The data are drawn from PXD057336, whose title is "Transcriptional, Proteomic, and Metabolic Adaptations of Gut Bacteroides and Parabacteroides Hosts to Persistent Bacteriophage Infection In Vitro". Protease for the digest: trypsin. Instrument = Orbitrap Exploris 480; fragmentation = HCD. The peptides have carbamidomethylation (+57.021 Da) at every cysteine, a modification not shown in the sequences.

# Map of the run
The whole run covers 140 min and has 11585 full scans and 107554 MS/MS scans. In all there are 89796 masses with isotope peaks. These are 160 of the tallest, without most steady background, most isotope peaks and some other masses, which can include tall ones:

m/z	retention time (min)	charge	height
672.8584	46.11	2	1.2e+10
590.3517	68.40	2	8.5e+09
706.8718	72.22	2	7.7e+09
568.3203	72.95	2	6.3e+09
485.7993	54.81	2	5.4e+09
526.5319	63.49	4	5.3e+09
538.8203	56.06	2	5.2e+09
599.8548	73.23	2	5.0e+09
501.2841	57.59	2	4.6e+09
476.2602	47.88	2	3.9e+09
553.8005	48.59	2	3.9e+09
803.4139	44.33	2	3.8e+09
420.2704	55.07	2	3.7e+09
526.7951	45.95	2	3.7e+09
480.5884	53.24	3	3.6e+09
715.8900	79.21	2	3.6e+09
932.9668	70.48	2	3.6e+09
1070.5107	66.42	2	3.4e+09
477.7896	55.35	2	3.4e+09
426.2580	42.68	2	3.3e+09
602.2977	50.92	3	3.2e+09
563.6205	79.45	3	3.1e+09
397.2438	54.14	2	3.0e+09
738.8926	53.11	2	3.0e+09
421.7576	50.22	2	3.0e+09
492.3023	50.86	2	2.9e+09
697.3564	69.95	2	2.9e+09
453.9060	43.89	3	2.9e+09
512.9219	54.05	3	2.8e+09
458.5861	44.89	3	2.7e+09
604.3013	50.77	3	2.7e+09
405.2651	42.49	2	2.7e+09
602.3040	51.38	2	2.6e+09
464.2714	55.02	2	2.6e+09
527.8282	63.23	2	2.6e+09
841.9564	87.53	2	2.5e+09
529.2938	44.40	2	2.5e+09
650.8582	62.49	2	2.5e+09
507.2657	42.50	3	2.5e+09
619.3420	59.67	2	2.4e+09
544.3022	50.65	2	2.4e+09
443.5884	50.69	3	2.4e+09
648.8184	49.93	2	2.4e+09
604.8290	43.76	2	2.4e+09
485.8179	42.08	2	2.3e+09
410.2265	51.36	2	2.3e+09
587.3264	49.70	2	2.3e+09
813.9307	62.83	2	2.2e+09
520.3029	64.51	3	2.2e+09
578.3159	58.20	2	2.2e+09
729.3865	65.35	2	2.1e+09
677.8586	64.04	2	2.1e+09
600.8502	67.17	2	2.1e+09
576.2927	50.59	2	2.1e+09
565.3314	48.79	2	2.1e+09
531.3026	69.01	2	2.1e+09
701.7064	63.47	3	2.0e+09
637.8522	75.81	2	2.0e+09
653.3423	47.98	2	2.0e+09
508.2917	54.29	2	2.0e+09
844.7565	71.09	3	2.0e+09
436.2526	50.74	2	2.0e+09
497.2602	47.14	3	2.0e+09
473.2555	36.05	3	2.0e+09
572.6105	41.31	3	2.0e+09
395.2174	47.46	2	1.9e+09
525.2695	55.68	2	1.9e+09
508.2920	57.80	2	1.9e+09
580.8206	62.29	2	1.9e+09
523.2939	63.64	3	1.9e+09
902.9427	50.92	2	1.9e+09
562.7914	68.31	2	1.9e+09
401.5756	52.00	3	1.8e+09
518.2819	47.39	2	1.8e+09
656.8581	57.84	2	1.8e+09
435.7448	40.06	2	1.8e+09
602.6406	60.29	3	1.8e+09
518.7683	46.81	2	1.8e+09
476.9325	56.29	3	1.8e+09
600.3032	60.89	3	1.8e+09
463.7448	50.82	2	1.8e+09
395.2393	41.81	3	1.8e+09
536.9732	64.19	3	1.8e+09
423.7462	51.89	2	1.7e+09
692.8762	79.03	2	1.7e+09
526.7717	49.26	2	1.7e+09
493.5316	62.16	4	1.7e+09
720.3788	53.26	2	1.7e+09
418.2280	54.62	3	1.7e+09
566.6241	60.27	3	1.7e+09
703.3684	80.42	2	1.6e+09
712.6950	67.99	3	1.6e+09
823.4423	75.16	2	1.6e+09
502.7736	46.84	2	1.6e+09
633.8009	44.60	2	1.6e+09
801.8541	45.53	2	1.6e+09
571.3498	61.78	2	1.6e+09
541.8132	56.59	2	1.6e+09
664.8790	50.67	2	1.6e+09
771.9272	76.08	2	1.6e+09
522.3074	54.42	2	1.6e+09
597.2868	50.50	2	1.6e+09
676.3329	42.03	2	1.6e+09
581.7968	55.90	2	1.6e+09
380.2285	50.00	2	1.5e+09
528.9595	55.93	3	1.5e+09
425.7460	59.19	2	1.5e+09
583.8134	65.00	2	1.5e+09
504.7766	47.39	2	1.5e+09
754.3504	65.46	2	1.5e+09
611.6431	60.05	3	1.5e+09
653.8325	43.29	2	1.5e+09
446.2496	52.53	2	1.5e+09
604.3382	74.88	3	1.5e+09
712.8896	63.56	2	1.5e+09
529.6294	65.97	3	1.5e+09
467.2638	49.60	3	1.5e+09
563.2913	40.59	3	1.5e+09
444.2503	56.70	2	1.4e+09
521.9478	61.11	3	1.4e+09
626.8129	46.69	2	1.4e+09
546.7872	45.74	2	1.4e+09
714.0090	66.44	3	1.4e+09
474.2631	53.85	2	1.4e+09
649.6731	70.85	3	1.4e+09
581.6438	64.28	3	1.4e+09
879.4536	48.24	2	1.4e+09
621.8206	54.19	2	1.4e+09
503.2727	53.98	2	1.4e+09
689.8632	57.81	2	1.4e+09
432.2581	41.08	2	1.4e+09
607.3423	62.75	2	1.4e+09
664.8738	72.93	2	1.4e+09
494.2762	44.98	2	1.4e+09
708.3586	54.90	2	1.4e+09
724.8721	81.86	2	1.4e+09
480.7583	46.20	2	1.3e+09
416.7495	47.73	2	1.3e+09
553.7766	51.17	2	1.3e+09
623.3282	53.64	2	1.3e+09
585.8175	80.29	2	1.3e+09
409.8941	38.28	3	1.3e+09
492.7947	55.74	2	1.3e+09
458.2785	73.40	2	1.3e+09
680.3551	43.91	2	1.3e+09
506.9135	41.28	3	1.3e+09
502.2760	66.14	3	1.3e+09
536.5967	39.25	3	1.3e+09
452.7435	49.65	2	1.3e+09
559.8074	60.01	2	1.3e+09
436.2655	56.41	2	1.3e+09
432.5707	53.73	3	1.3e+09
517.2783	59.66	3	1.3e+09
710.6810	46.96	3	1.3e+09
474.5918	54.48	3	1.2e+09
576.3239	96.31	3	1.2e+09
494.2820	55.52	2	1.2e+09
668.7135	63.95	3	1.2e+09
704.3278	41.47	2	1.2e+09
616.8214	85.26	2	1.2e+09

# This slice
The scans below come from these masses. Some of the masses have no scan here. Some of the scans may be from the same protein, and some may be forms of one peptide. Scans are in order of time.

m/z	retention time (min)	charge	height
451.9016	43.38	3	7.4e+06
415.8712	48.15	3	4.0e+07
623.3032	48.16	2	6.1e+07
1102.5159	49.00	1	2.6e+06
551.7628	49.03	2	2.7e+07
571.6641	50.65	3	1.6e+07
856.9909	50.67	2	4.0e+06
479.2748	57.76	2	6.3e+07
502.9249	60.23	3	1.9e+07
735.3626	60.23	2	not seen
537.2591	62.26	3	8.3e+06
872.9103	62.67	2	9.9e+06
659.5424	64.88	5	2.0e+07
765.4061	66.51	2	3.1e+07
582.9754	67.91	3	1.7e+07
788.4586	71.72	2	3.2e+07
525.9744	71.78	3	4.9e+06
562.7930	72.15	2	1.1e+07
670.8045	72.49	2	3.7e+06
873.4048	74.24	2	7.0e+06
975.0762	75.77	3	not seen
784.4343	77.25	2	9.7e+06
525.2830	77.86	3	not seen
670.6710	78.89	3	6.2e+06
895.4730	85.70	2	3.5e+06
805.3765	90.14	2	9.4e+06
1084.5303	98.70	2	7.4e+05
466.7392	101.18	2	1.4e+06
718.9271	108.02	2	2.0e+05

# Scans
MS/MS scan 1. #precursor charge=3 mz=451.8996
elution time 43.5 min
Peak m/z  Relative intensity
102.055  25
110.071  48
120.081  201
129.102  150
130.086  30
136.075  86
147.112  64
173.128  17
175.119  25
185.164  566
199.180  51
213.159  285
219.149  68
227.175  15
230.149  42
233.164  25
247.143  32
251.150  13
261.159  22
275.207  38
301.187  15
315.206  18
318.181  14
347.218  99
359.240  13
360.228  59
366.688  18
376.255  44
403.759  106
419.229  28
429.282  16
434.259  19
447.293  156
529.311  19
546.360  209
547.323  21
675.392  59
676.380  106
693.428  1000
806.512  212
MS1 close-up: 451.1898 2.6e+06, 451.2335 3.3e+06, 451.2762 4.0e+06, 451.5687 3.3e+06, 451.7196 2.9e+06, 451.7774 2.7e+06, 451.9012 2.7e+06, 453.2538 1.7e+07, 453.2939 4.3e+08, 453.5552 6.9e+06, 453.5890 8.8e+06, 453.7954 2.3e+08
Peak annotations: none
Shortlist: not identified

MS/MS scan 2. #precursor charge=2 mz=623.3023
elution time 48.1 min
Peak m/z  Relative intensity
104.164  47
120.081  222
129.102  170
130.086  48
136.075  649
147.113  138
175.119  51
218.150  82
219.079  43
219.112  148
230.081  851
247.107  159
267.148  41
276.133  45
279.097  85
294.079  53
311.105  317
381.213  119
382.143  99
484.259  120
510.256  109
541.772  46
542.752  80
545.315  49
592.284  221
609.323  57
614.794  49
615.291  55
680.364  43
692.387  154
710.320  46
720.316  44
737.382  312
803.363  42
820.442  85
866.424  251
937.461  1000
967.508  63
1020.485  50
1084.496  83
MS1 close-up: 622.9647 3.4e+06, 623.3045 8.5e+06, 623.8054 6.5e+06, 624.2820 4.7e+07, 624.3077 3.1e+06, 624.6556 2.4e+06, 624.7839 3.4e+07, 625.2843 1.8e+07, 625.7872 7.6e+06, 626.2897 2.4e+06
Peak annotations:
175.119,y(1)
545.315,y(4)
692.387,y(5)
820.442,y(6)
967.508,y(7)
484.259,y(7)^2
541.772,y(8)^2
279.097,b(2)
614.794,parent-17^2
120.081,immonium F
136.075,immonium Y
615.291,parent-17^2 isotope
Shortlist:
1) YDFQFQNKR	very high
Source protein: Vitamin B12-dependent ribonucleotide reductase (DWX27_15670, A0A3E4KYZ8, Bacteroides intestinalis)
Likely also present: YM[+15.9949]AEGAVEYAK/2 at m/z 624.28, with y(1) 147.113, y(2) 218.150, b(2) 311.105, y(3) 381.213, b(3) 382.143, y(4) 510.256, y(5) 609.323, y(6) 680.364, y(7) 737.382, y(8) 866.424, y(9) 937.461, y(10) 1084.496

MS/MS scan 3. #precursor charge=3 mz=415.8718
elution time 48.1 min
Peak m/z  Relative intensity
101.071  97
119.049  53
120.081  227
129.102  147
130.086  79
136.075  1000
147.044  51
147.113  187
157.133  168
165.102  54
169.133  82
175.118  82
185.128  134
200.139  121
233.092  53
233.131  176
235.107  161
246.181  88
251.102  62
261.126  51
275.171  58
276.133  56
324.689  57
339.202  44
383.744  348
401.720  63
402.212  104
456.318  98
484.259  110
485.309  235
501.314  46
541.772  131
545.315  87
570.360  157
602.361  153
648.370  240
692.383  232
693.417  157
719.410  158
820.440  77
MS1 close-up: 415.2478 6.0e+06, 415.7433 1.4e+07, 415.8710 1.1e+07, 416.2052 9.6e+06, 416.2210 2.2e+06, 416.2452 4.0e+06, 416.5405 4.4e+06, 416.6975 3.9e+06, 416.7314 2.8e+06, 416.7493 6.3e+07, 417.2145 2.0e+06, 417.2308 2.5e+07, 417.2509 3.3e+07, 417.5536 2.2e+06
Same neutral mass as scan 2, at another charge and at about the same time. Recurring here: scan 2's y(1), y(4), y(5), y(6), y(7)^2 and y(8)^2.
Peak annotations:
175.118,y(1)
545.315,y(4)
692.383,y(5)
820.440,y(6)
484.259,y(7)^2
541.772,y(8)^2
402.212,y(6)-17^2
251.102,a(2)
101.071,immonium Q
120.081,immonium F
136.075,immonium Y
Shortlist:
1) YDFQFQNKR	very high
Source protein: Vitamin B12-dependent ribonucleotide reductase (DWX27_15670, A0A3E4KYZ8, Bacteroides intestinalis)

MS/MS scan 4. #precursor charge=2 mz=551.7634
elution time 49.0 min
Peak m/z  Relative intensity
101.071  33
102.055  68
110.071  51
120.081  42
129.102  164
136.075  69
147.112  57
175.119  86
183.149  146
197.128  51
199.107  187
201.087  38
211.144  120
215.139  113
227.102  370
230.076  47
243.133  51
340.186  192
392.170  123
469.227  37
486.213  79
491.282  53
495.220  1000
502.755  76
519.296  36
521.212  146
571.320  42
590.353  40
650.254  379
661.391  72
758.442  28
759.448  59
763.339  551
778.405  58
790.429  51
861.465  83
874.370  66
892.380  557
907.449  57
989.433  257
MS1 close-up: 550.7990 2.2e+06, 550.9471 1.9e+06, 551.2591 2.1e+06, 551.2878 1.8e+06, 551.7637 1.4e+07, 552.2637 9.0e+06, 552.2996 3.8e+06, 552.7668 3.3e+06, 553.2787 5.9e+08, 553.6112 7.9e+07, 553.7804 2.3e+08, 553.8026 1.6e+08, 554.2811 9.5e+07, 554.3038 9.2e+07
Peak annotations:
175.119,y(1)
392.170,y(3)
521.212,y(4)
650.254,y(5)
763.339,y(6)
892.380,y(7)
989.433,y(8)
495.220,y(8)^2
211.144,b(2)
340.186,b(3)
874.370,y(7)-18
486.213,y(8)-18^2
183.149,a(2)
199.107,int(PE-28)
227.102,int(PE)
469.227,int(PEIE)
102.055,immonium E
Shortlist:
1) LPEIEEGCR	very high
Source protein: ABC transporter substrate-binding protein (EAJ06_13895, A0A415AC46, Bacteroides intestinalis)
Likely also present: ELAEAVGSTVK/2 at m/z 552.30, with y(1) 147.112, b(2) 243.133, y(5) 491.282, y(6) 590.353, y(7) 661.391, y(8) 790.429, y(9) 861.465

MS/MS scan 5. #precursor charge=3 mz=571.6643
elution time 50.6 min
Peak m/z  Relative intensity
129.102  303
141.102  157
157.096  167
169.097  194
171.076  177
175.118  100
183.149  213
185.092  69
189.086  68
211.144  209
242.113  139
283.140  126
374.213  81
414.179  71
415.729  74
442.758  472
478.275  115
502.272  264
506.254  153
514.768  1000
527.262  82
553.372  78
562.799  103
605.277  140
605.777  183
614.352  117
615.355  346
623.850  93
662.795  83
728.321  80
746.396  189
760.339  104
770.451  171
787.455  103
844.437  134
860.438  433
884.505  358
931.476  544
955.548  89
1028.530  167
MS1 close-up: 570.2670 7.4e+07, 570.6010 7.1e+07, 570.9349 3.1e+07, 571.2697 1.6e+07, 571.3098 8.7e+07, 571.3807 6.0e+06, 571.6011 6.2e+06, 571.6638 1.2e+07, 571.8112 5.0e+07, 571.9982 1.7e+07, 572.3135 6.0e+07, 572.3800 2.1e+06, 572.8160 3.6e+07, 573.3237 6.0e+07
Peak annotations:
175.118,y(1)
770.451,y(7)
623.850,y(11)^2
415.729,b(7)^2
169.097,b(3)-17^2
Shortlist:
1) KQPLPHELPQGTLVR	high
Source protein: ABC transporter substrate-binding protein (EAJ06_13895, A0A415AC46, Bacteroides intestinalis)
Likely also present: LPANMIQAQR/2 at m/z 571.31, with b(2) 211.144, y(3) 374.213, y(4) 502.272, b(5) 527.262, y(5) 615.355, y(6) 746.396, y(7) 860.438, y(8) 931.476, y(9) 1028.530

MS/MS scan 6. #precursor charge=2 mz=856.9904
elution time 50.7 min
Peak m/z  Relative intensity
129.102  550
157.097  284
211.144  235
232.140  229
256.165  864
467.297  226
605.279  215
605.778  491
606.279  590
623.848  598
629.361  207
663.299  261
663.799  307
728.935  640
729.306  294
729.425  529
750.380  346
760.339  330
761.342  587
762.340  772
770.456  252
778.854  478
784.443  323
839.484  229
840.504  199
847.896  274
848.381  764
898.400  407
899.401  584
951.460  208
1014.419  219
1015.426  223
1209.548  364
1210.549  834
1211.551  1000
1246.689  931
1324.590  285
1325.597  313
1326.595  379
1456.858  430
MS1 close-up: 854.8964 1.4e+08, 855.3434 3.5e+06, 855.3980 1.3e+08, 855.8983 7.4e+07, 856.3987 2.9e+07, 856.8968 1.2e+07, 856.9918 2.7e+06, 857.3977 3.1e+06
Peak annotations:
770.456,y(7)
1246.689,y(11)
623.848,y(11)^2
467.297,b(4)
784.443,y(14)-17^2
Shortlist:
1) KQPLPHELPQGTLVR	low
Source protein: ABC transporter substrate-binding protein (EAJ06_13895, A0A415AC46, Bacteroides intestinalis), if the peptide is right

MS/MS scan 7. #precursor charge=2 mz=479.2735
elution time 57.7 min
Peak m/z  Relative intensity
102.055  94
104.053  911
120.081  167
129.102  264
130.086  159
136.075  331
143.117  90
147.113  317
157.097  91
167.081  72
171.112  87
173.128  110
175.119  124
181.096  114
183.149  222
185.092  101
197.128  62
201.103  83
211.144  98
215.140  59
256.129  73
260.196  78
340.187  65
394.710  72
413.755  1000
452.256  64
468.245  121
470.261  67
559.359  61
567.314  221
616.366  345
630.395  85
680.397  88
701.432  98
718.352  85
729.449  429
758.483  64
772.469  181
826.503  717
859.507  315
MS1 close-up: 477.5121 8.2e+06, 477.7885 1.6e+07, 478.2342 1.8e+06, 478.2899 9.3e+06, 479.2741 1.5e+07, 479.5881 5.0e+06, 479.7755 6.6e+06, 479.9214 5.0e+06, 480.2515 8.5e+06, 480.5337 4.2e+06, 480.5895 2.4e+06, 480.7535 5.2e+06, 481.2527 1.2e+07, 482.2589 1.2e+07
Peak annotations:
147.113,y(1)
260.196,y(2)
616.366,y(5)
729.449,y(6)
826.503,y(7)
413.755,y(7)^2
129.102,y(1)-18
130.086,y(1)-17
201.103,a(2)
183.149,int(PI-28)
211.144,int(PI)
340.187,int(PIE)
468.245,int(PIEQ)
470.261,int(IEQV)
567.314,int(PIEQV)
680.397,int(PIEQVI)
102.055,immonium E
104.053,immonium M
Shortlist:
1) MPIEQVIK	very high
Source protein: Vitamin B12-dependent ribonucleotide reductase (DWX27_15670, A0A3E4KYZ8, Bacteroides intestinalis)

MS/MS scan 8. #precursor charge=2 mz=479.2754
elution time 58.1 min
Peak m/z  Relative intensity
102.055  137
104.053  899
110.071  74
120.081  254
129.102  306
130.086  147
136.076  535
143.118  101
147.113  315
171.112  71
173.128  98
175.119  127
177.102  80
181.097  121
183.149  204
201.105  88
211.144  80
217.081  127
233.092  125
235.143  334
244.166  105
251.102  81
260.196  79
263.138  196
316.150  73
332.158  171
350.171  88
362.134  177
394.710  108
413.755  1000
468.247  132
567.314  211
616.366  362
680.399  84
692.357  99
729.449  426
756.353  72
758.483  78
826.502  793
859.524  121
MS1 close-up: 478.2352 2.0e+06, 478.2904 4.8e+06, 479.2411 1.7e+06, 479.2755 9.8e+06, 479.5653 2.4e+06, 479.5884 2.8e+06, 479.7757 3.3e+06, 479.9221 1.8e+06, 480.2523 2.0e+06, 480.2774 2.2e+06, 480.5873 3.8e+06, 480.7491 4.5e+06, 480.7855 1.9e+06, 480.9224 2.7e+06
Same precursor as scan 7 and at about the same time. Shared peaks include that scan's y(1), y(2), y(5), y(6), y(7) and y(7)^2.
Peak annotations:
147.113,y(1)
260.196,y(2)
244.166,y(4)^2
616.366,y(5)
729.449,y(6)
826.502,y(7)
413.755,y(7)^2
129.102,y(1)-18
130.086,y(1)-17
201.105,a(2)
183.149,int(PI-28)
211.144,int(PI)
468.247,int(PIEQ)
567.314,int(PIEQV)
680.399,int(PIEQVI)
102.055,immonium E
104.053,immonium M
Shortlist:
1) MPIEQVIK	very high
Source protein: Vitamin B12-dependent ribonucleotide reductase (DWX27_15670, A0A3E4KYZ8, Bacteroides intestinalis)

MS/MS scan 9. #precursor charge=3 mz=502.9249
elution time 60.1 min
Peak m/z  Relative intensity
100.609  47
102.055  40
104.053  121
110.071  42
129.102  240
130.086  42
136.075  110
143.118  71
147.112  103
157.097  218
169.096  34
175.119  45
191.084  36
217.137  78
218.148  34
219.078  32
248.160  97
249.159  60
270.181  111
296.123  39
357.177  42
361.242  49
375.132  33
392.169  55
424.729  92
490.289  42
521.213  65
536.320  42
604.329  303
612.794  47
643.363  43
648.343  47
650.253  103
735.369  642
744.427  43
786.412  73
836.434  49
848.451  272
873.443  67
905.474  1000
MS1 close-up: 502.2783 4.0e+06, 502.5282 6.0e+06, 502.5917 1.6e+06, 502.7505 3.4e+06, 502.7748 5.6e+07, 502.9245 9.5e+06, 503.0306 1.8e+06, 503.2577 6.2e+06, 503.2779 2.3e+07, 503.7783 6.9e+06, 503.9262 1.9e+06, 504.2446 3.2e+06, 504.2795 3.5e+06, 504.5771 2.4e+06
Relative to scan 4, the neutral mass is about 404.24 Da heavier. Recurring here: that scan's y(1), y(3), y(4) and y(5). Shifted by that mass: scan 4's b(3) to 744.427 (b(6) here).
Peak annotations:
175.119,y(1)
392.169,y(3)
521.213,y(4)
650.253,y(5)
744.427,b(6)
249.159,a(2)
102.055,immonium E
136.075,immonium Y
Shortlist:
1) YIKLPEIEEGCR	high
Source protein: ABC transporter substrate-binding protein (EAJ06_13895, A0A415AC46, Bacteroides intestinalis)
Likely also present: VGLMNELTK/2 at m/z 502.78, with y(1) 147.112, b(2) 157.097, y(2) 248.160, b(3) 270.181, y(3) 361.242, y(4) 490.289, y(5) 604.329, y(6) 735.369, y(7) 848.451, y(8) 905.474

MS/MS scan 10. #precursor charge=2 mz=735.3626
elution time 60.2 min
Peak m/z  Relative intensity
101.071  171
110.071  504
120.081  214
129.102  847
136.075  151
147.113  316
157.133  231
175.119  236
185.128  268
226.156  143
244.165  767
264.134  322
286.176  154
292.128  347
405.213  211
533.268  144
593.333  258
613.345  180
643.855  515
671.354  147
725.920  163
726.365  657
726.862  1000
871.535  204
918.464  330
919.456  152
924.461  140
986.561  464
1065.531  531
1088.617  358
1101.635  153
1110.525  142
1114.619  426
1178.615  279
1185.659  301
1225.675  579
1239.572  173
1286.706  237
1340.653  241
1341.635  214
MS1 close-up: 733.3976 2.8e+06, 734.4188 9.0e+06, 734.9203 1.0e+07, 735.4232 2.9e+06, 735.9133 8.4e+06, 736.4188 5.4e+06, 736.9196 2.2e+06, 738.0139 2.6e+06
Peak annotations:
175.119,y(1)
924.461,y(8)
1110.525,y(10)
1239.572,y(11)
120.081,immonium F
Shortlist:
1) KTEADAMFASIER with an M+1 precursor	high
Source protein: ABC transporter substrate-binding protein (EAJ06_13895, A0A415AC46, Bacteroides intestinalis)

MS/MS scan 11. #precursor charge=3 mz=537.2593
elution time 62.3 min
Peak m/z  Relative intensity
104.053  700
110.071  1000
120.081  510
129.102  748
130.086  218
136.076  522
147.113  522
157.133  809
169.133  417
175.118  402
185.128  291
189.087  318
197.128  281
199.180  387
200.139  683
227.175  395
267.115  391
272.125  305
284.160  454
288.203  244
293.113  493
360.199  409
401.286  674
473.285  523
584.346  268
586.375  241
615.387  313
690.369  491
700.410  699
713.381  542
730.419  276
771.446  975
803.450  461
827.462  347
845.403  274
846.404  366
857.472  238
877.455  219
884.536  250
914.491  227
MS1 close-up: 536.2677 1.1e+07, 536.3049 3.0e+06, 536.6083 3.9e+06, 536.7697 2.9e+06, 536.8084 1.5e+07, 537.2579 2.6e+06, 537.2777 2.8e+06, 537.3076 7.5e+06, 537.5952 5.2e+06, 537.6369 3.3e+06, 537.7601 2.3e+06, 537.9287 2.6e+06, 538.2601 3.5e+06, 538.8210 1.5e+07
Peak annotations:
175.118,y(1)
288.203,y(2)
401.286,y(3)
615.387,y(5)
730.419,y(6)
827.462,y(7)
914.491,y(8)
267.115,b(4)^2
713.381,y(6)-17
104.053,immonium M
110.071,immonium H
136.076,immonium Y
Shortlist:
1) MYTHYSPDDVILR	very high
Source protein: SbsA Ig-like domain-containing protein (DWX27_01795, A0AAQ0LSP5, Bacteroides intestinalis)

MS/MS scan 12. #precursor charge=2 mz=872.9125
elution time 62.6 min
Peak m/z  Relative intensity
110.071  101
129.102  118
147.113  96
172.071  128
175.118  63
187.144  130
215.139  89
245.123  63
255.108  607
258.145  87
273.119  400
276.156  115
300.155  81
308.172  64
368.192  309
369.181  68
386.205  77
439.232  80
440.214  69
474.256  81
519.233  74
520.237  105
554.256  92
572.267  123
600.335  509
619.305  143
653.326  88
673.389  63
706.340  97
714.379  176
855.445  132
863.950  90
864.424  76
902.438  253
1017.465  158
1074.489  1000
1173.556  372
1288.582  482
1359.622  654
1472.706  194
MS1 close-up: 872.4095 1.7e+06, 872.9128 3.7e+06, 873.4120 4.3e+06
Peak annotations:
147.113,y(1)
276.156,y(2)
600.335,y(5)
714.379,y(6)
902.438,y(8)
1017.465,y(9)
1074.489,y(10)
1173.556,y(11)
1288.582,y(12)
1359.622,y(13)
1472.706,y(14)
172.071,b(2)
273.119,b(3)
386.205,b(4)
572.267,b(6)
129.102,y(1)-18
258.145,y(2)-18
255.108,b(3)-18
368.192,b(4)-18
439.232,b(5)-18
440.214,b(5)-17
554.256,b(6)-18
653.326,b(7)-18
245.123,a(3)
187.144,int(TI-28)
215.139,int(TI)
300.155,int(IAD)
Shortlist:
1) NGTIADVGDGMNPNIEK	very high
Source protein: ABC transporter substrate-binding protein (EAJ06_13895, A0A415AC46, Bacteroides intestinalis)

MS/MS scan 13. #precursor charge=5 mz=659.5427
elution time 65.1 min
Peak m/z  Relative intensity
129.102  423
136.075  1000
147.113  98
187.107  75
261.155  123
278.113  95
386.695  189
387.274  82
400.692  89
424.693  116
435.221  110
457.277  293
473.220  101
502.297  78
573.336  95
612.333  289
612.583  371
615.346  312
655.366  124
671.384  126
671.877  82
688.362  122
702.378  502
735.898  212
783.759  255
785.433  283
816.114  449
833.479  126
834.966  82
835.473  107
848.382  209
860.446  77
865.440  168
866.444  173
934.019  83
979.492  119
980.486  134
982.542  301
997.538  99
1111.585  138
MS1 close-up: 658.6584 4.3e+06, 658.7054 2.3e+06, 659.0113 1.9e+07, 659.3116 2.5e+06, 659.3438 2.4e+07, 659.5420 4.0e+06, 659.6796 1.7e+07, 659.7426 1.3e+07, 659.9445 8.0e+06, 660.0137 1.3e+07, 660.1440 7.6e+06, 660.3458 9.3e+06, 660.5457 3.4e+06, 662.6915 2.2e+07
Peak annotations:
387.274,y(3)
502.297,y(4)
573.336,y(5)
688.362,y(6)
671.384,y(12)^2
735.898,y(13)^2
785.433,y(14)^2
834.966,y(15)^2
934.019,y(17)^2
982.542,y(18)^2
655.366,y(18)^3
783.759,y(21)^3
816.114,y(22)^3
848.382,b(7)
424.693,b(7)^2
473.220,b(8)^2
835.473,y(15)^2 isotope
Shortlist:
1) SDKKEEMPPCKPPTVVETRPSVLDADIVR	high
Source protein: Vitamin B12-dependent ribonucleotide reductase (DWX27_15670, A0A3E4KYZ8, Bacteroides intestinalis)
Likely also present: LKDVLTYYNYSGTPVNK/3 at m/z 659.01, with y(1) 147.113, y(2) 261.155, y(4) 457.277, y(6) 615.346, y(7) 702.378, b(7) 833.479, y(8) 865.440

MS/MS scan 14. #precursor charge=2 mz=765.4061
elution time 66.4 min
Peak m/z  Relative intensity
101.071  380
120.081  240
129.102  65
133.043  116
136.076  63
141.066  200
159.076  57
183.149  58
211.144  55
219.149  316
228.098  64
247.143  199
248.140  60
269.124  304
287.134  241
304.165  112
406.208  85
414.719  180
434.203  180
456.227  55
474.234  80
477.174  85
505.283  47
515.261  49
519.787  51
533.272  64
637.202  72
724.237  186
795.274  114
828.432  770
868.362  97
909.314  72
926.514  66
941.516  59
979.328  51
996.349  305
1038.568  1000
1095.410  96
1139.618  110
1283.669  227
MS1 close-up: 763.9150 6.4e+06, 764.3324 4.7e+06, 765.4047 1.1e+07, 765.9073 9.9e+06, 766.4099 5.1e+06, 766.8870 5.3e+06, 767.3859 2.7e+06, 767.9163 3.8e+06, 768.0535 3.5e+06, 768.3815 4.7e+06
Peak annotations:
828.432,y(8)
414.719,y(8)^2
941.516,y(9)
1038.568,y(10)
519.787,y(10)^2
1139.618,y(11)
1283.669,y(13)
247.143,b(2)
304.165,b(3)
406.208,y(8)-17^2
474.234,b(5)-18
219.149,a(2)
183.149,int(PL-28)
211.144,int(PL)
120.081,immonium F
Shortlist:
1) FVGSTPLPGALNNSR	high
Source protein: SbsA Ig-like domain-containing protein (DWX27_01795, A0AAQ0LSP5, Bacteroides intestinalis)

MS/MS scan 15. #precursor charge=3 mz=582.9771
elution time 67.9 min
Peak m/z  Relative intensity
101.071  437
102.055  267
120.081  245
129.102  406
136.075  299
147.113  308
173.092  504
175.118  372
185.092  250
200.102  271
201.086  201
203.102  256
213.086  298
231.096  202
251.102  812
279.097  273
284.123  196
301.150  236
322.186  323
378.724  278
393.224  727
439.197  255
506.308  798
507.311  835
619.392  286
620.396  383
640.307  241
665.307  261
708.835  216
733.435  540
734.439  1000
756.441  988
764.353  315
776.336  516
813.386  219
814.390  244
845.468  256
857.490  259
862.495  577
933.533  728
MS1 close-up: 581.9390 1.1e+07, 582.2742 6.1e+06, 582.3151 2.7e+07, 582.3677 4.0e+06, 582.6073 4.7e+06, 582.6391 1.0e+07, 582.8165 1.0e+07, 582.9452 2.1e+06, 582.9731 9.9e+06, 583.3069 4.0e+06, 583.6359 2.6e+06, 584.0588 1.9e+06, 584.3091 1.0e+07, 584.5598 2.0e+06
Peak annotations: none
Shortlist: no confident match

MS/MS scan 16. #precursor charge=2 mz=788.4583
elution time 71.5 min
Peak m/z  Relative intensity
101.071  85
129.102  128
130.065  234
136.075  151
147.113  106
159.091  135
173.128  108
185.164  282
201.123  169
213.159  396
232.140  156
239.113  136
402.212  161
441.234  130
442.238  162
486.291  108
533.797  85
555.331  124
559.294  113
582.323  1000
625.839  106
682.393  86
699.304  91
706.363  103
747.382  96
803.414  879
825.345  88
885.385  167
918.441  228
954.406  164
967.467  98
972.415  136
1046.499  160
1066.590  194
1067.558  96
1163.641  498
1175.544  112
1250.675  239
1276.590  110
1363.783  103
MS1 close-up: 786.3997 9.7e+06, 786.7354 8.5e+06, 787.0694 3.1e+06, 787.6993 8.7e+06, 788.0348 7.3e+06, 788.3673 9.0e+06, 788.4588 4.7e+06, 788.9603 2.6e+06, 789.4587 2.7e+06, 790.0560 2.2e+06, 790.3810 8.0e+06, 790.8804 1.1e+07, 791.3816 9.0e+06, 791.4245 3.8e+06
Peak annotations:
147.113,y(1)
486.291,y(4)
1066.590,y(9)
533.797,y(9)^2
1163.641,y(10)
582.323,y(10)^2
1250.675,y(11)
625.839,y(11)^2
213.159,b(2)
129.102,y(1)-18
185.164,a(2)
173.128,int(IS-28)
201.123,int(IS)
101.071,immonium Q
Shortlist:
1) IVISPPQVQQPEIK	high
Source protein: SbsA Ig-like domain-containing protein (DWX27_01795, A0AAQ0LSP5, Bacteroides intestinalis)

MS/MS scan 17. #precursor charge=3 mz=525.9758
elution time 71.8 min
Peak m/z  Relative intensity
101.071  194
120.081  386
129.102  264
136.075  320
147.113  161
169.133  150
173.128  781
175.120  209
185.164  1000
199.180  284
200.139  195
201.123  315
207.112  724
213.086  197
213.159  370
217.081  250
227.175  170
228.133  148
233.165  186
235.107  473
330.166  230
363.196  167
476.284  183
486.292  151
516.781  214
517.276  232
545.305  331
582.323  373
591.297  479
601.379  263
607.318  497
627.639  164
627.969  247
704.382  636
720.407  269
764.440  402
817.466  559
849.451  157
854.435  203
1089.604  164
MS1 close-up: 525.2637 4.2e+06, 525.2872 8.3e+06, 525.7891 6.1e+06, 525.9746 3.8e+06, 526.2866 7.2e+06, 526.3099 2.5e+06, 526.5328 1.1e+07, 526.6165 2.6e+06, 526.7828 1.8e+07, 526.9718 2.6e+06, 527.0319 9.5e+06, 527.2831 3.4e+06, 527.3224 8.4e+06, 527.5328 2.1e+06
Same neutral mass as scan 16, in a different charge state and at about the same time. Recurring here: that scan's b(2), y(1), y(4) and y(10)^2.
Peak annotations:
147.113,y(1)
486.292,y(4)
582.323,y(10)^2
213.159,b(2)
129.102,y(1)-18
363.196,y(6)-17^2
817.466,b(8)-17
185.164,a(2)
101.071,immonium Q
Shortlist:
1) IVISPPQVQQPEIK	high
Source protein: SbsA Ig-like domain-containing protein (DWX27_01795, A0AAQ0LSP5, Bacteroides intestinalis)

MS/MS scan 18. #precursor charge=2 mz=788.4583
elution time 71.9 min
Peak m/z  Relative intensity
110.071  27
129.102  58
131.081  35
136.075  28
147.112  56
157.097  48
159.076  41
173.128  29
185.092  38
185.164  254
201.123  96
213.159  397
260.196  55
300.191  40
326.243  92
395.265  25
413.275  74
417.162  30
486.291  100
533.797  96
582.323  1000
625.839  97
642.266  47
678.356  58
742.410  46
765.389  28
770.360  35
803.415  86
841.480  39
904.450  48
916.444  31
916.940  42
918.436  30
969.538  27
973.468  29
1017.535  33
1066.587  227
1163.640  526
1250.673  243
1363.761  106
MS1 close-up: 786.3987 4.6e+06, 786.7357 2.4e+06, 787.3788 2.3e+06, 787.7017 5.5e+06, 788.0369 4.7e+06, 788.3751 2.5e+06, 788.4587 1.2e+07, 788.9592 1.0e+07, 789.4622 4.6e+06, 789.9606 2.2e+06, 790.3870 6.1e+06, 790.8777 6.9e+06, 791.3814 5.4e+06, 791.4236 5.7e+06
The same precursor as scan 16 and at about the same time. The peaks in common include scan 16's y(1), y(4), y(9), y(9)^2, y(10), y(10)^2, y(11) and y(11)^2.
Peak annotations:
147.112,y(1)
260.196,y(2)
486.291,y(4)
742.410,y(6)
841.480,y(7)
969.538,y(8)
1066.587,y(9)
533.797,y(9)^2
1163.640,y(10)
582.323,y(10)^2
1250.673,y(11)
625.839,y(11)^2
1363.761,y(12)
213.159,b(2)
326.243,b(3)
413.275,b(4)
129.102,y(1)-18
395.265,b(4)-18
185.164,a(2)
157.097,int(SP-28)
173.128,int(IS-28)
185.092,int(SP)
201.123,int(IS)
300.191,int(VIS)
678.356,int(PPQVQQ)
Shortlist:
1) IVISPPQVQQPEIK	very high
Source protein: SbsA Ig-like domain-containing protein (DWX27_01795, A0AAQ0LSP5, Bacteroides intestinalis)

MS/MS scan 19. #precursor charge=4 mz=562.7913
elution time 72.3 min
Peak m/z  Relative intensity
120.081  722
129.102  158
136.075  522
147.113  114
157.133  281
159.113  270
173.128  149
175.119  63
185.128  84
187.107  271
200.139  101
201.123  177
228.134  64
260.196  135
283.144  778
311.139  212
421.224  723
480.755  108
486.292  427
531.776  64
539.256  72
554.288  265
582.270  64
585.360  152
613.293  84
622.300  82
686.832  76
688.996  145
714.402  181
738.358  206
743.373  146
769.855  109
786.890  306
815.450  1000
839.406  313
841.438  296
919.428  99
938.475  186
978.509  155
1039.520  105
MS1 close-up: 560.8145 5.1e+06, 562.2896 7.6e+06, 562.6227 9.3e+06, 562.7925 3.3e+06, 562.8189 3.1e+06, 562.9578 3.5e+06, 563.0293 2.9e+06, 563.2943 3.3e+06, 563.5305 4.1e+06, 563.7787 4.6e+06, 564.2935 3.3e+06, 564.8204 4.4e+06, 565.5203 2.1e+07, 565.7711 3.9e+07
Peak annotations: none
Shortlist: none found

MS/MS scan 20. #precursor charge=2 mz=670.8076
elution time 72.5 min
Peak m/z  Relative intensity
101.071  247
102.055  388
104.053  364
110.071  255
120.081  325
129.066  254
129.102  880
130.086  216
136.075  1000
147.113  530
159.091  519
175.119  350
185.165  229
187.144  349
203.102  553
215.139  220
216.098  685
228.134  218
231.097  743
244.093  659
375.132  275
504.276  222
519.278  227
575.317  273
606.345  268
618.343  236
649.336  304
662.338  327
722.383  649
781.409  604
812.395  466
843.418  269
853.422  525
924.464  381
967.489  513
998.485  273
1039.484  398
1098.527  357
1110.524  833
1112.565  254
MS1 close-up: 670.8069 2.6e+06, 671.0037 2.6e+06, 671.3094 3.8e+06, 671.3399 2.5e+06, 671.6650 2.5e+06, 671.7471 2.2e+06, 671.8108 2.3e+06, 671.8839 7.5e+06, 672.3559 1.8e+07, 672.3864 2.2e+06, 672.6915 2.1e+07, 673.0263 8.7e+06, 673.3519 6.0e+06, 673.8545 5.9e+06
Peak annotations:
175.119,y(1)
504.276,y(4)
575.317,y(5)
722.383,y(6)
853.422,y(7)
924.464,y(8)
1039.484,y(9)
1110.524,y(10)
231.097,b(2)
203.102,a(2)
102.055,immonium E
104.053,immonium M
120.081,immonium F
Shortlist:
1) TEADAMFASIER	very high
Source protein: ABC transporter substrate-binding protein (EAJ06_13895, A0A415AC46, Bacteroides intestinalis)
Likely also present: NEMWYVVSADK/2 at m/z 671.31, with y(1) 147.113, b(2) 244.093, b(3) 375.132, y(5) 519.278, y(6) 618.343, y(7) 781.409, y(8) 967.489, y(9) 1098.527

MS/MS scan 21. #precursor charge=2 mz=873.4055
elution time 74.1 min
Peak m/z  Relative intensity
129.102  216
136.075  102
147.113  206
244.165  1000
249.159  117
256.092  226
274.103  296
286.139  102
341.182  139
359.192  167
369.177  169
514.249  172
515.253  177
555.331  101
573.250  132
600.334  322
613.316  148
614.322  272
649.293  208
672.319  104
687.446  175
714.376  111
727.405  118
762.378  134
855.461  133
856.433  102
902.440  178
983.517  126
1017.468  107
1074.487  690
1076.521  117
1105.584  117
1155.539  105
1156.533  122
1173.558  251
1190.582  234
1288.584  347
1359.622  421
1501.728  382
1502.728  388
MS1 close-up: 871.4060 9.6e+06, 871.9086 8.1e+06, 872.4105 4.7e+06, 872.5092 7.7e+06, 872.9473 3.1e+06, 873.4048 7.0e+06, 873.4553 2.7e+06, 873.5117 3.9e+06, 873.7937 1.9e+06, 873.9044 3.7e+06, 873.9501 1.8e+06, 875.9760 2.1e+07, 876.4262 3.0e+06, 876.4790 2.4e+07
Compared with scan 12, this peptide measures about 0.99 Da heavier. Recurring here: scan 12's y(5), y(6), y(8), y(9), y(10), y(11), y(12) and y(13). Moved by the same mass: that scan's b(3) to 274.103, b(6) to 573.250.
Peak annotations:
147.113,y(1)
600.334,y(5)
714.376,y(6)
902.440,y(8)
1017.468,y(9)
1074.487,y(10)
1173.558,y(11)
1288.584,y(12)
1359.622,y(13)
274.103,b(3)
573.250,b(6)
672.319,b(7)
129.102,y(1)-18
1155.539,y(11)-18
1156.533,y(11)-17
256.092,b(3)-18
369.177,b(4)-18
286.139,int(ADV)
Shortlist:
1) N[+0.9840]GTIADVGDGMNPNIEK	very high
Source protein: ABC transporter substrate-binding protein (EAJ06_13895, A0A415AC46, Bacteroides intestinalis)

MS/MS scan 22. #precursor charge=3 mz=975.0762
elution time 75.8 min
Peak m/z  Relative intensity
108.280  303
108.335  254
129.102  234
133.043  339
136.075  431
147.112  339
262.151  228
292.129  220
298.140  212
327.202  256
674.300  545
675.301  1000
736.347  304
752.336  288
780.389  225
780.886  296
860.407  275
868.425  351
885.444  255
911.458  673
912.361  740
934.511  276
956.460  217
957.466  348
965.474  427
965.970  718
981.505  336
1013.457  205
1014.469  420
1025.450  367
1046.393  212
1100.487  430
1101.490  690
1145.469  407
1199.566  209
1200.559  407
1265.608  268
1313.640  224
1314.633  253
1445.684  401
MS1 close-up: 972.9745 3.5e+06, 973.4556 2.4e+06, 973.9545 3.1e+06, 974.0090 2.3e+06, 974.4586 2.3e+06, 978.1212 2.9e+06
Peak annotations:
262.151,y(2)
752.336,y(7)
912.361,y(8)
1025.450,y(9)
1046.393,b(9)
1145.469,b(10)
1100.487,y(19)-18^2
133.043,a(1)
136.075,immonium Y
Shortlist:
1) CPNCGNETLVYQEGCLICTTCGASR with an M+3 precursor	moderate
2) CPNCGNETLVYQ[+0.9840]EGCLICTTCGASR with an M+2 precursor	very low
Deamidation and a 13C precursor both add about 1 Da.
Source protein: Vitamin B12-dependent ribonucleotide reductase (DWX27_15670, A0A3E4KYZ8, Bacteroides intestinalis)

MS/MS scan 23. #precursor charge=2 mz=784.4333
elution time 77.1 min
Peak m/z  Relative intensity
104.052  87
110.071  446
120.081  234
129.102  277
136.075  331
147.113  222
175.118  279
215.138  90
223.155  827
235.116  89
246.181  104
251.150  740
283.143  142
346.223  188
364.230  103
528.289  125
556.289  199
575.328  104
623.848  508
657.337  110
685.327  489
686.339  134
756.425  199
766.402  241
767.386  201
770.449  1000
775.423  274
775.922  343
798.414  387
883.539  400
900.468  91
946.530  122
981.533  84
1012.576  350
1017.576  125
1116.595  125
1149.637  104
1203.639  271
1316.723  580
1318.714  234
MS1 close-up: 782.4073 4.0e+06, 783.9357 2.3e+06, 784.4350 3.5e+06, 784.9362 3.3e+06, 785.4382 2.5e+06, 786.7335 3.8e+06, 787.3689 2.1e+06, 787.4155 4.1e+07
Compared with scan 5, the neutral mass is about 145.12 Da lighter. The peaks in common include that scan's y(1), y(7) and y(11)^2.
Peak annotations:
175.118,y(1)
770.449,y(7)
883.539,y(8)
1012.576,y(9)
1149.637,y(10)
575.328,y(10)^2
623.848,y(11)^2
556.289,b(5)
685.327,b(6)
798.414,b(7)
528.289,a(5)
657.337,a(6)
775.423,parent-18^2
775.922,parent-17^2
215.138,int(TL)
110.071,immonium H
Shortlist:
1) [-17.0265]-QPLPHELPQGTLVR	high
Source protein: ABC transporter substrate-binding protein (EAJ06_13895, A0A415AC46, Bacteroides intestinalis)

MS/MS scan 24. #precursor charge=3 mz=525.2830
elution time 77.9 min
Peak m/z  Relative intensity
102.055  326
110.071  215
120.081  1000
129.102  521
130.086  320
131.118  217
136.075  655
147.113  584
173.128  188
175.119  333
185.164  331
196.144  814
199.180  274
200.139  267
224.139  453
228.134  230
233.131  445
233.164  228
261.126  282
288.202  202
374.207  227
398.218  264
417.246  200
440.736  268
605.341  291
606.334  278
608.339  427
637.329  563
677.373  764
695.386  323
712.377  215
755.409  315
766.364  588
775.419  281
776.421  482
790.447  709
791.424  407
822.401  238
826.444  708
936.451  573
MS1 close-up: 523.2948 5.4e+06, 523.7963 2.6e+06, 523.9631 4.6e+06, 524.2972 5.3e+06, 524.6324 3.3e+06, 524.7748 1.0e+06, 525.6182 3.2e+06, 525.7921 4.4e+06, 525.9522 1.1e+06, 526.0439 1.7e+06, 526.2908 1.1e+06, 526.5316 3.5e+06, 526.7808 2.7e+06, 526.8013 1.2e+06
Peak annotations:
175.119,y(1)
288.202,y(2)
417.246,y(3)
637.329,y(5)
766.364,y(6)
398.218,b(3)
695.386,b(6)
677.373,b(6)-18
233.164,a(2)
102.055,immonium E
110.071,immonium H
120.081,immonium F
136.075,immonium Y
Shortlist:
1) IFHPSLLEGYELR	very high
Source protein: ABC transporter substrate-binding protein (EAJ06_13895, A0A415AC46, Bacteroides intestinalis)

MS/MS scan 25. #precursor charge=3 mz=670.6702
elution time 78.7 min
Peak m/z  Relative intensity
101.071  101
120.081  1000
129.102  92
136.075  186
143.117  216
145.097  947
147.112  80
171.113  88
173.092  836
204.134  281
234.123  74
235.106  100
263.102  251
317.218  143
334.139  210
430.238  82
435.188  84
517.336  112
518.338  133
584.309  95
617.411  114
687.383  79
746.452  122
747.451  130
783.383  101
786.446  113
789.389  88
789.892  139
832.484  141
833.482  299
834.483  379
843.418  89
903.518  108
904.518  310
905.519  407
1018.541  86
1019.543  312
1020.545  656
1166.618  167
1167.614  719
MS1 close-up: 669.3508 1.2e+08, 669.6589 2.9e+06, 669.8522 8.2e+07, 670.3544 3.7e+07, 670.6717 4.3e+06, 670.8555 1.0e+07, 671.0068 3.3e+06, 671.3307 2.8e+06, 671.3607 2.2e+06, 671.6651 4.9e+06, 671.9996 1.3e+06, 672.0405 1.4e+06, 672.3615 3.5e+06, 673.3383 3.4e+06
Peak annotations:
430.238,y(4)
687.383,y(6)
786.446,y(7)
789.389,y(14)^2
171.113,b(2)
143.117,a(2)
120.081,immonium F
789.892,y(14)^2 isotope
Shortlist:
1) GLNFDETDAFIVEKPTGR with an M+1 precursor	moderate
Source protein: SbsA Ig-like domain-containing protein (DWX27_01795, A0AAQ0LSP5, Bacteroides intestinalis), if the peptide is right

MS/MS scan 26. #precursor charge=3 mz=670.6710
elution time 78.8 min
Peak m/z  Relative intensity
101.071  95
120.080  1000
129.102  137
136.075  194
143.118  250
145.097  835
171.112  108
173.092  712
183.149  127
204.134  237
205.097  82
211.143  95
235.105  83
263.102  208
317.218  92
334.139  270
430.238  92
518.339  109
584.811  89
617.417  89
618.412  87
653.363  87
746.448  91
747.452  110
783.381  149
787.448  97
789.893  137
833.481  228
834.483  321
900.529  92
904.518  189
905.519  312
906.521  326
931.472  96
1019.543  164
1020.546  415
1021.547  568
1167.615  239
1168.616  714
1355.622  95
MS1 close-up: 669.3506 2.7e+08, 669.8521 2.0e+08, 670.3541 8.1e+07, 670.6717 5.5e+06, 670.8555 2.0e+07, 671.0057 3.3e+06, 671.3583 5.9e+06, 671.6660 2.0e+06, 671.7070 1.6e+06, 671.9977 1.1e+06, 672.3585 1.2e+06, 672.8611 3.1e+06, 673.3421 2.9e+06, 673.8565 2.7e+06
Peak annotations:
430.238,y(7)^2
789.893,y(13)^2
171.112,b(2)
143.118,a(2)
101.071,immonium Q
120.080,immonium F
Shortlist:
1) GLNFDEKEAFVIETNQR	very low
2) EQIGDWNYSIGGNLTTIK with an M+1 precursor	very low
3) GLNFDETDAFIVEKPTGR with an M+1 precursor	very low
Different peptides fit this precursor.

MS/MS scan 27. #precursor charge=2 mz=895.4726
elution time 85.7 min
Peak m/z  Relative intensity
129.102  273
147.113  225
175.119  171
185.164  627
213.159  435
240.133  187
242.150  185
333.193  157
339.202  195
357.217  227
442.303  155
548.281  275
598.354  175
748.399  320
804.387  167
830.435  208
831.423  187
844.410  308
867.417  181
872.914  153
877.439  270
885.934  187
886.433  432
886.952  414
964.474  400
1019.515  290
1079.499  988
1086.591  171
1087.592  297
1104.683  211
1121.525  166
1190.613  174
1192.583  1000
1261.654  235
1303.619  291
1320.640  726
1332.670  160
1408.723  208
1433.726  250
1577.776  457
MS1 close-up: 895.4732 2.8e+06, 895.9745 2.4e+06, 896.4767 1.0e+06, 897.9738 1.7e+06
Peak annotations:
147.113,y(1)
333.193,y(2)
548.281,y(4)
748.399,y(6)
877.439,y(7)
964.474,y(8)
1079.499,y(9)
1192.583,y(10)
1320.640,y(11)
1433.726,y(12)
1577.776,y(14)
213.159,b(2)
357.217,b(4)
598.354,b(6)
129.102,y(1)-18
1303.619,y(11)-17
339.202,b(4)-18
185.164,a(2)
886.952,parent-17^2
242.150,int(LQ)
Shortlist:
1) LVGSLQLDSESINTWK	very high
Source protein: Vitamin B12-dependent ribonucleotide reductase (DWX27_15670, A0A3E4KYZ8, Bacteroides intestinalis)

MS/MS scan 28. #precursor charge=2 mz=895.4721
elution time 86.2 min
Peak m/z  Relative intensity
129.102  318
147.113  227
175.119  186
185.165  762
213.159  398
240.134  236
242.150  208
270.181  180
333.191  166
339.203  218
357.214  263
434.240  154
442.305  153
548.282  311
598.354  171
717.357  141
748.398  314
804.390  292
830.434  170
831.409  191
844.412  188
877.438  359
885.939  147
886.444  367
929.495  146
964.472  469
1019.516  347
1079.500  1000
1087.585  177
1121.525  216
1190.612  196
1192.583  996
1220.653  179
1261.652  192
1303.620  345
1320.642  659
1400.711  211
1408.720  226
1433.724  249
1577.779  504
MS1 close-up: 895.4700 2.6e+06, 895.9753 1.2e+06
The same precursor as scan 27 and at about the same time. Shared peaks include scan 27's y(6), y(7), y(8), y(9), y(10), y(11), y(12) and y(14).
Peak annotations:
147.113,y(1)
333.191,y(2)
434.240,y(3)
548.282,y(4)
748.398,y(6)
877.438,y(7)
964.472,y(8)
1079.500,y(9)
1192.583,y(10)
1320.642,y(11)
1433.724,y(12)
1577.779,y(14)
213.159,b(2)
270.181,b(3)
357.214,b(4)
598.354,b(6)
129.102,y(1)-18
1303.620,y(11)-17
339.203,b(4)-18
185.165,a(2)
242.150,int(LQ)
Shortlist:
1) LVGSLQLDSESINTWK	very high
Source protein: Vitamin B12-dependent ribonucleotide reductase (DWX27_15670, A0A3E4KYZ8, Bacteroides intestinalis)

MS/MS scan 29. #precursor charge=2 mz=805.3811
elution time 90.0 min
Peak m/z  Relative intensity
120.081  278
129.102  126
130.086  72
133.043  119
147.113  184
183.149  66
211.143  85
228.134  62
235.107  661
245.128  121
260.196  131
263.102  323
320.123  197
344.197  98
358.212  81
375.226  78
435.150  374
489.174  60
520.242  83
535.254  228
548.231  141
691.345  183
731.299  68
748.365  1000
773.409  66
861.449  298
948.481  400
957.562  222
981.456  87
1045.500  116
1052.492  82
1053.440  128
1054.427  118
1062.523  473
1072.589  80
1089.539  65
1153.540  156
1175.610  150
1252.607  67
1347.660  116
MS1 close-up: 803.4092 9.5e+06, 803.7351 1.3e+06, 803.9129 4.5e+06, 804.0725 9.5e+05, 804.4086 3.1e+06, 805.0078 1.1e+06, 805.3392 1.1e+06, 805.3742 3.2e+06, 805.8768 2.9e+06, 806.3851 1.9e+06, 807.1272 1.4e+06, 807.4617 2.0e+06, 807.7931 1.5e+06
Peak annotations:
147.113,y(1)
260.196,y(2)
375.226,y(3)
535.254,y(4)
691.345,y(6)
748.365,y(7)
861.449,y(8)
948.481,y(9)
1062.523,y(10)
1175.610,y(11)
1347.660,y(13)
263.102,b(2)
320.123,b(3)
435.150,b(4)
548.231,b(5)
129.102,y(1)-18
130.086,y(1)-17
1045.500,y(10)-17
731.299,b(7)-18
235.107,a(2)
520.242,a(5)
228.134,int(LN)
120.081,immonium F
133.043,immonium C(cam)
Shortlist:
1) DFGDLNSIGGVCDLK	very high
Source protein: ABC transporter substrate-binding protein (EAJ06_13895, A0A415AC46, Bacteroides intestinalis)

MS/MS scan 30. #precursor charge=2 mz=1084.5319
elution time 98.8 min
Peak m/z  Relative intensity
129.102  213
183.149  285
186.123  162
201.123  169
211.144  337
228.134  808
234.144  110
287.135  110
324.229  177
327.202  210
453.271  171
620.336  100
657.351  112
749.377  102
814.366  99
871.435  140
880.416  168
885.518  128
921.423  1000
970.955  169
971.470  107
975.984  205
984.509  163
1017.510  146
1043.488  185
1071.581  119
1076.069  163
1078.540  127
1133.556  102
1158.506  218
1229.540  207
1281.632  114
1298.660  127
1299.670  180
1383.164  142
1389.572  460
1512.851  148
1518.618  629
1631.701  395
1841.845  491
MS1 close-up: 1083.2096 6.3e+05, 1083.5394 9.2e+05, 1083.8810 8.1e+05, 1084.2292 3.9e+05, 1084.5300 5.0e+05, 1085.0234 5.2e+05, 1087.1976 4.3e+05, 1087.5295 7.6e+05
Peak annotations:
620.336,y(6)
749.377,y(7)
880.416,y(8)
1043.488,y(9)
1158.506,y(10)
1229.540,y(11)
1389.572,y(12)
1518.618,y(13)
1631.701,y(14)
1841.845,y(16)
921.423,y(16)^2
970.955,y(17)^2
228.134,b(2)
327.202,b(3)
183.149,int(PI-28)
201.123,int(SL)
211.144,int(PI)
324.229,int(PII)
453.271,int(PIIE)
Shortlist:
1) LNVPIIECADYMETSSLGR	high
Source protein: ABC transporter substrate-binding protein (EAJ06_13895, A0A415AC46, Bacteroides intestinalis)

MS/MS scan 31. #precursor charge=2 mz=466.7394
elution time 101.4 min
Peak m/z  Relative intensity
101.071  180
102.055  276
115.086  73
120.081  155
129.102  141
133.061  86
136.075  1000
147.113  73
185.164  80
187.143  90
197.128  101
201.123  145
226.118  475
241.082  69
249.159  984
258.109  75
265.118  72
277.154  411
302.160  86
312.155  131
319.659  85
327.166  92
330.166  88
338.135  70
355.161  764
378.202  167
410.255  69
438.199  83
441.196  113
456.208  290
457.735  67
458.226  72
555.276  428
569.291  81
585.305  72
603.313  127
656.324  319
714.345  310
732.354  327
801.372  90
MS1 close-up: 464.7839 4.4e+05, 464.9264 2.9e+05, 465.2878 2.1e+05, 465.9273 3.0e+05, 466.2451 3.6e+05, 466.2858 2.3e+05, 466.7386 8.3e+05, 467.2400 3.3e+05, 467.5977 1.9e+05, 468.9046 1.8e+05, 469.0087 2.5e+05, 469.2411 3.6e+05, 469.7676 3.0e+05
Peak annotations: none
Shortlist: unknown

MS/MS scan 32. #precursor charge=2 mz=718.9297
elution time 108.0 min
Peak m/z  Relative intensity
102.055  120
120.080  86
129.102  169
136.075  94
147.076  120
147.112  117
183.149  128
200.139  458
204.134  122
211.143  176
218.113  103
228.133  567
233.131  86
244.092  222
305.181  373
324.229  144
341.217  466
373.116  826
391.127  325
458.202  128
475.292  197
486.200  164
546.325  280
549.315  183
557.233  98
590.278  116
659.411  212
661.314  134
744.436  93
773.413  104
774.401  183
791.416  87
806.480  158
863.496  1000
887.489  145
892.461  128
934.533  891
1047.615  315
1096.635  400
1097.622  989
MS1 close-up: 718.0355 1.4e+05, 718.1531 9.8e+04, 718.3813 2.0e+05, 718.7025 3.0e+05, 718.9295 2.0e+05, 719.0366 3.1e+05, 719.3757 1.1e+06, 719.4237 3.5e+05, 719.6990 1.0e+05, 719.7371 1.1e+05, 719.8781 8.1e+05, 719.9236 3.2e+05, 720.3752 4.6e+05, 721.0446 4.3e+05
Peak annotations: none
Shortlist: no confident match
A peptide near this m/z would explain some peaks: ENM[+15.9949]LAGFIAGITGK/2 at m/z 719.37, with y(1) 147.112, y(2) 204.134, b(2) 244.092, y(3) 305.181, b(3) 391.127, y(6) 546.325, y(7) 659.411, y(8) 806.480, y(9) 863.496, y(10) 934.533, y(11) 1047.615

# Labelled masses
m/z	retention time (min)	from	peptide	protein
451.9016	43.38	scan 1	unknown	-
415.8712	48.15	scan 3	YDFQFQNKR	Vitamin B12-dependent ribonucleotide reductase (A0A3E4KYZ8)
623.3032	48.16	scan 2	YDFQFQNKR	Vitamin B12-dependent ribonucleotide reductase (A0A3E4KYZ8)
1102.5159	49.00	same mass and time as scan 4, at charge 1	LPEIEEGCR	ABC transporter substrate-binding protein (A0A415AC46)
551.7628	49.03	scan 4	LPEIEEGCR	ABC transporter substrate-binding protein (A0A415AC46)
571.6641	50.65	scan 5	KQPLPHELPQGTLVR	ABC transporter substrate-binding protein (A0A415AC46)
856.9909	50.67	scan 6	KQPLPHELPQGTLVR (uncertain)	ABC transporter substrate-binding protein (A0A415AC46), if the peptide is right
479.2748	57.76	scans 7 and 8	MPIEQVIK	Vitamin B12-dependent ribonucleotide reductase (A0A3E4KYZ8)
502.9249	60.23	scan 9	YIKLPEIEEGCR	ABC transporter substrate-binding protein (A0A415AC46)
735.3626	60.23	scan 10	KTEADAMFASIER with an M+1 precursor	ABC transporter substrate-binding protein (A0A415AC46)
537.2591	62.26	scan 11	MYTHYSPDDVILR	SbsA Ig-like domain-containing protein (A0AAQ0LSP5)
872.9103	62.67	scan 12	NGTIADVGDGMNPNIEK	ABC transporter substrate-binding protein (A0A415AC46)
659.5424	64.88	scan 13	SDKKEEMPPCKPPTVVETRPSVLDADIVR	Vitamin B12-dependent ribonucleotide reductase (A0A3E4KYZ8)
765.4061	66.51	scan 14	FVGSTPLPGALNNSR	SbsA Ig-like domain-containing protein (A0AAQ0LSP5)
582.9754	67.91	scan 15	unknown	-
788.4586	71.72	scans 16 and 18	IVISPPQVQQPEIK	SbsA Ig-like domain-containing protein (A0AAQ0LSP5)
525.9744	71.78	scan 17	IVISPPQVQQPEIK	SbsA Ig-like domain-containing protein (A0AAQ0LSP5)
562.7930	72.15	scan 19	unknown	-
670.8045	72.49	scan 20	TEADAMFASIER	ABC transporter substrate-binding protein (A0A415AC46)
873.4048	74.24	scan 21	N[+0.9840]GTIADVGDGMNPNIEK	ABC transporter substrate-binding protein (A0A415AC46)
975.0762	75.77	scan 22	CPNCGNETLVYQEGCLICTTCGASR with an M+3 precursor (uncertain)	Vitamin B12-dependent ribonucleotide reductase (A0A3E4KYZ8)
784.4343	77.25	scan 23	[-17.0265]-QPLPHELPQGTLVR	ABC transporter substrate-binding protein (A0A415AC46)
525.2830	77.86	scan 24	IFHPSLLEGYELR	ABC transporter substrate-binding protein (A0A415AC46)
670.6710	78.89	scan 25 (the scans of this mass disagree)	GLNFDETDAFIVEKPTGR with an M+1 precursor (uncertain)	SbsA Ig-like domain-containing protein (A0AAQ0LSP5), if the peptide is right
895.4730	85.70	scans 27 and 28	LVGSLQLDSESINTWK	Vitamin B12-dependent ribonucleotide reductase (A0A3E4KYZ8)
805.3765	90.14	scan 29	DFGDLNSIGGVCDLK	ABC transporter substrate-binding protein (A0A415AC46)
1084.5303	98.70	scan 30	LNVPIIECADYMETSSLGR	ABC transporter substrate-binding protein (A0A415AC46)
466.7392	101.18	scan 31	unknown	-
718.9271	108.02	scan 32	unknown	-

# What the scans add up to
- Scans 2, 3, 7, 8, 13, 22, 27 and 28: 5 peptides of Vitamin B12-dependent ribonucleotide reductase (DWX27_15670, A0A3E4KYZ8, Bacteroides intestinalis). These scans cover residues 650-678, 734-742, 774-797 and 819-843 of its 845 residues.
- Scans 4, 5, 9, 10, 12, 20, 21, 23, 24, 29 and 30: 10 peptides of ABC transporter substrate-binding protein (EAJ06_13895, A0A415AC46, Bacteroides intestinalis). These scans cover residues 76-90, 109-152, 178-196, 210-222 and 359-371 of its 378 residues. Scan 6 may belong here too.
- Scans 11, 14, 16, 17 and 18: 3 peptides of SbsA Ig-like domain-containing protein (DWX27_01795, A0AAQ0LSP5, Bacteroides intestinalis). These scans cover residues 39-53, 73-86 and 252-264 of its 640 residues. Scan 25 may belong here too.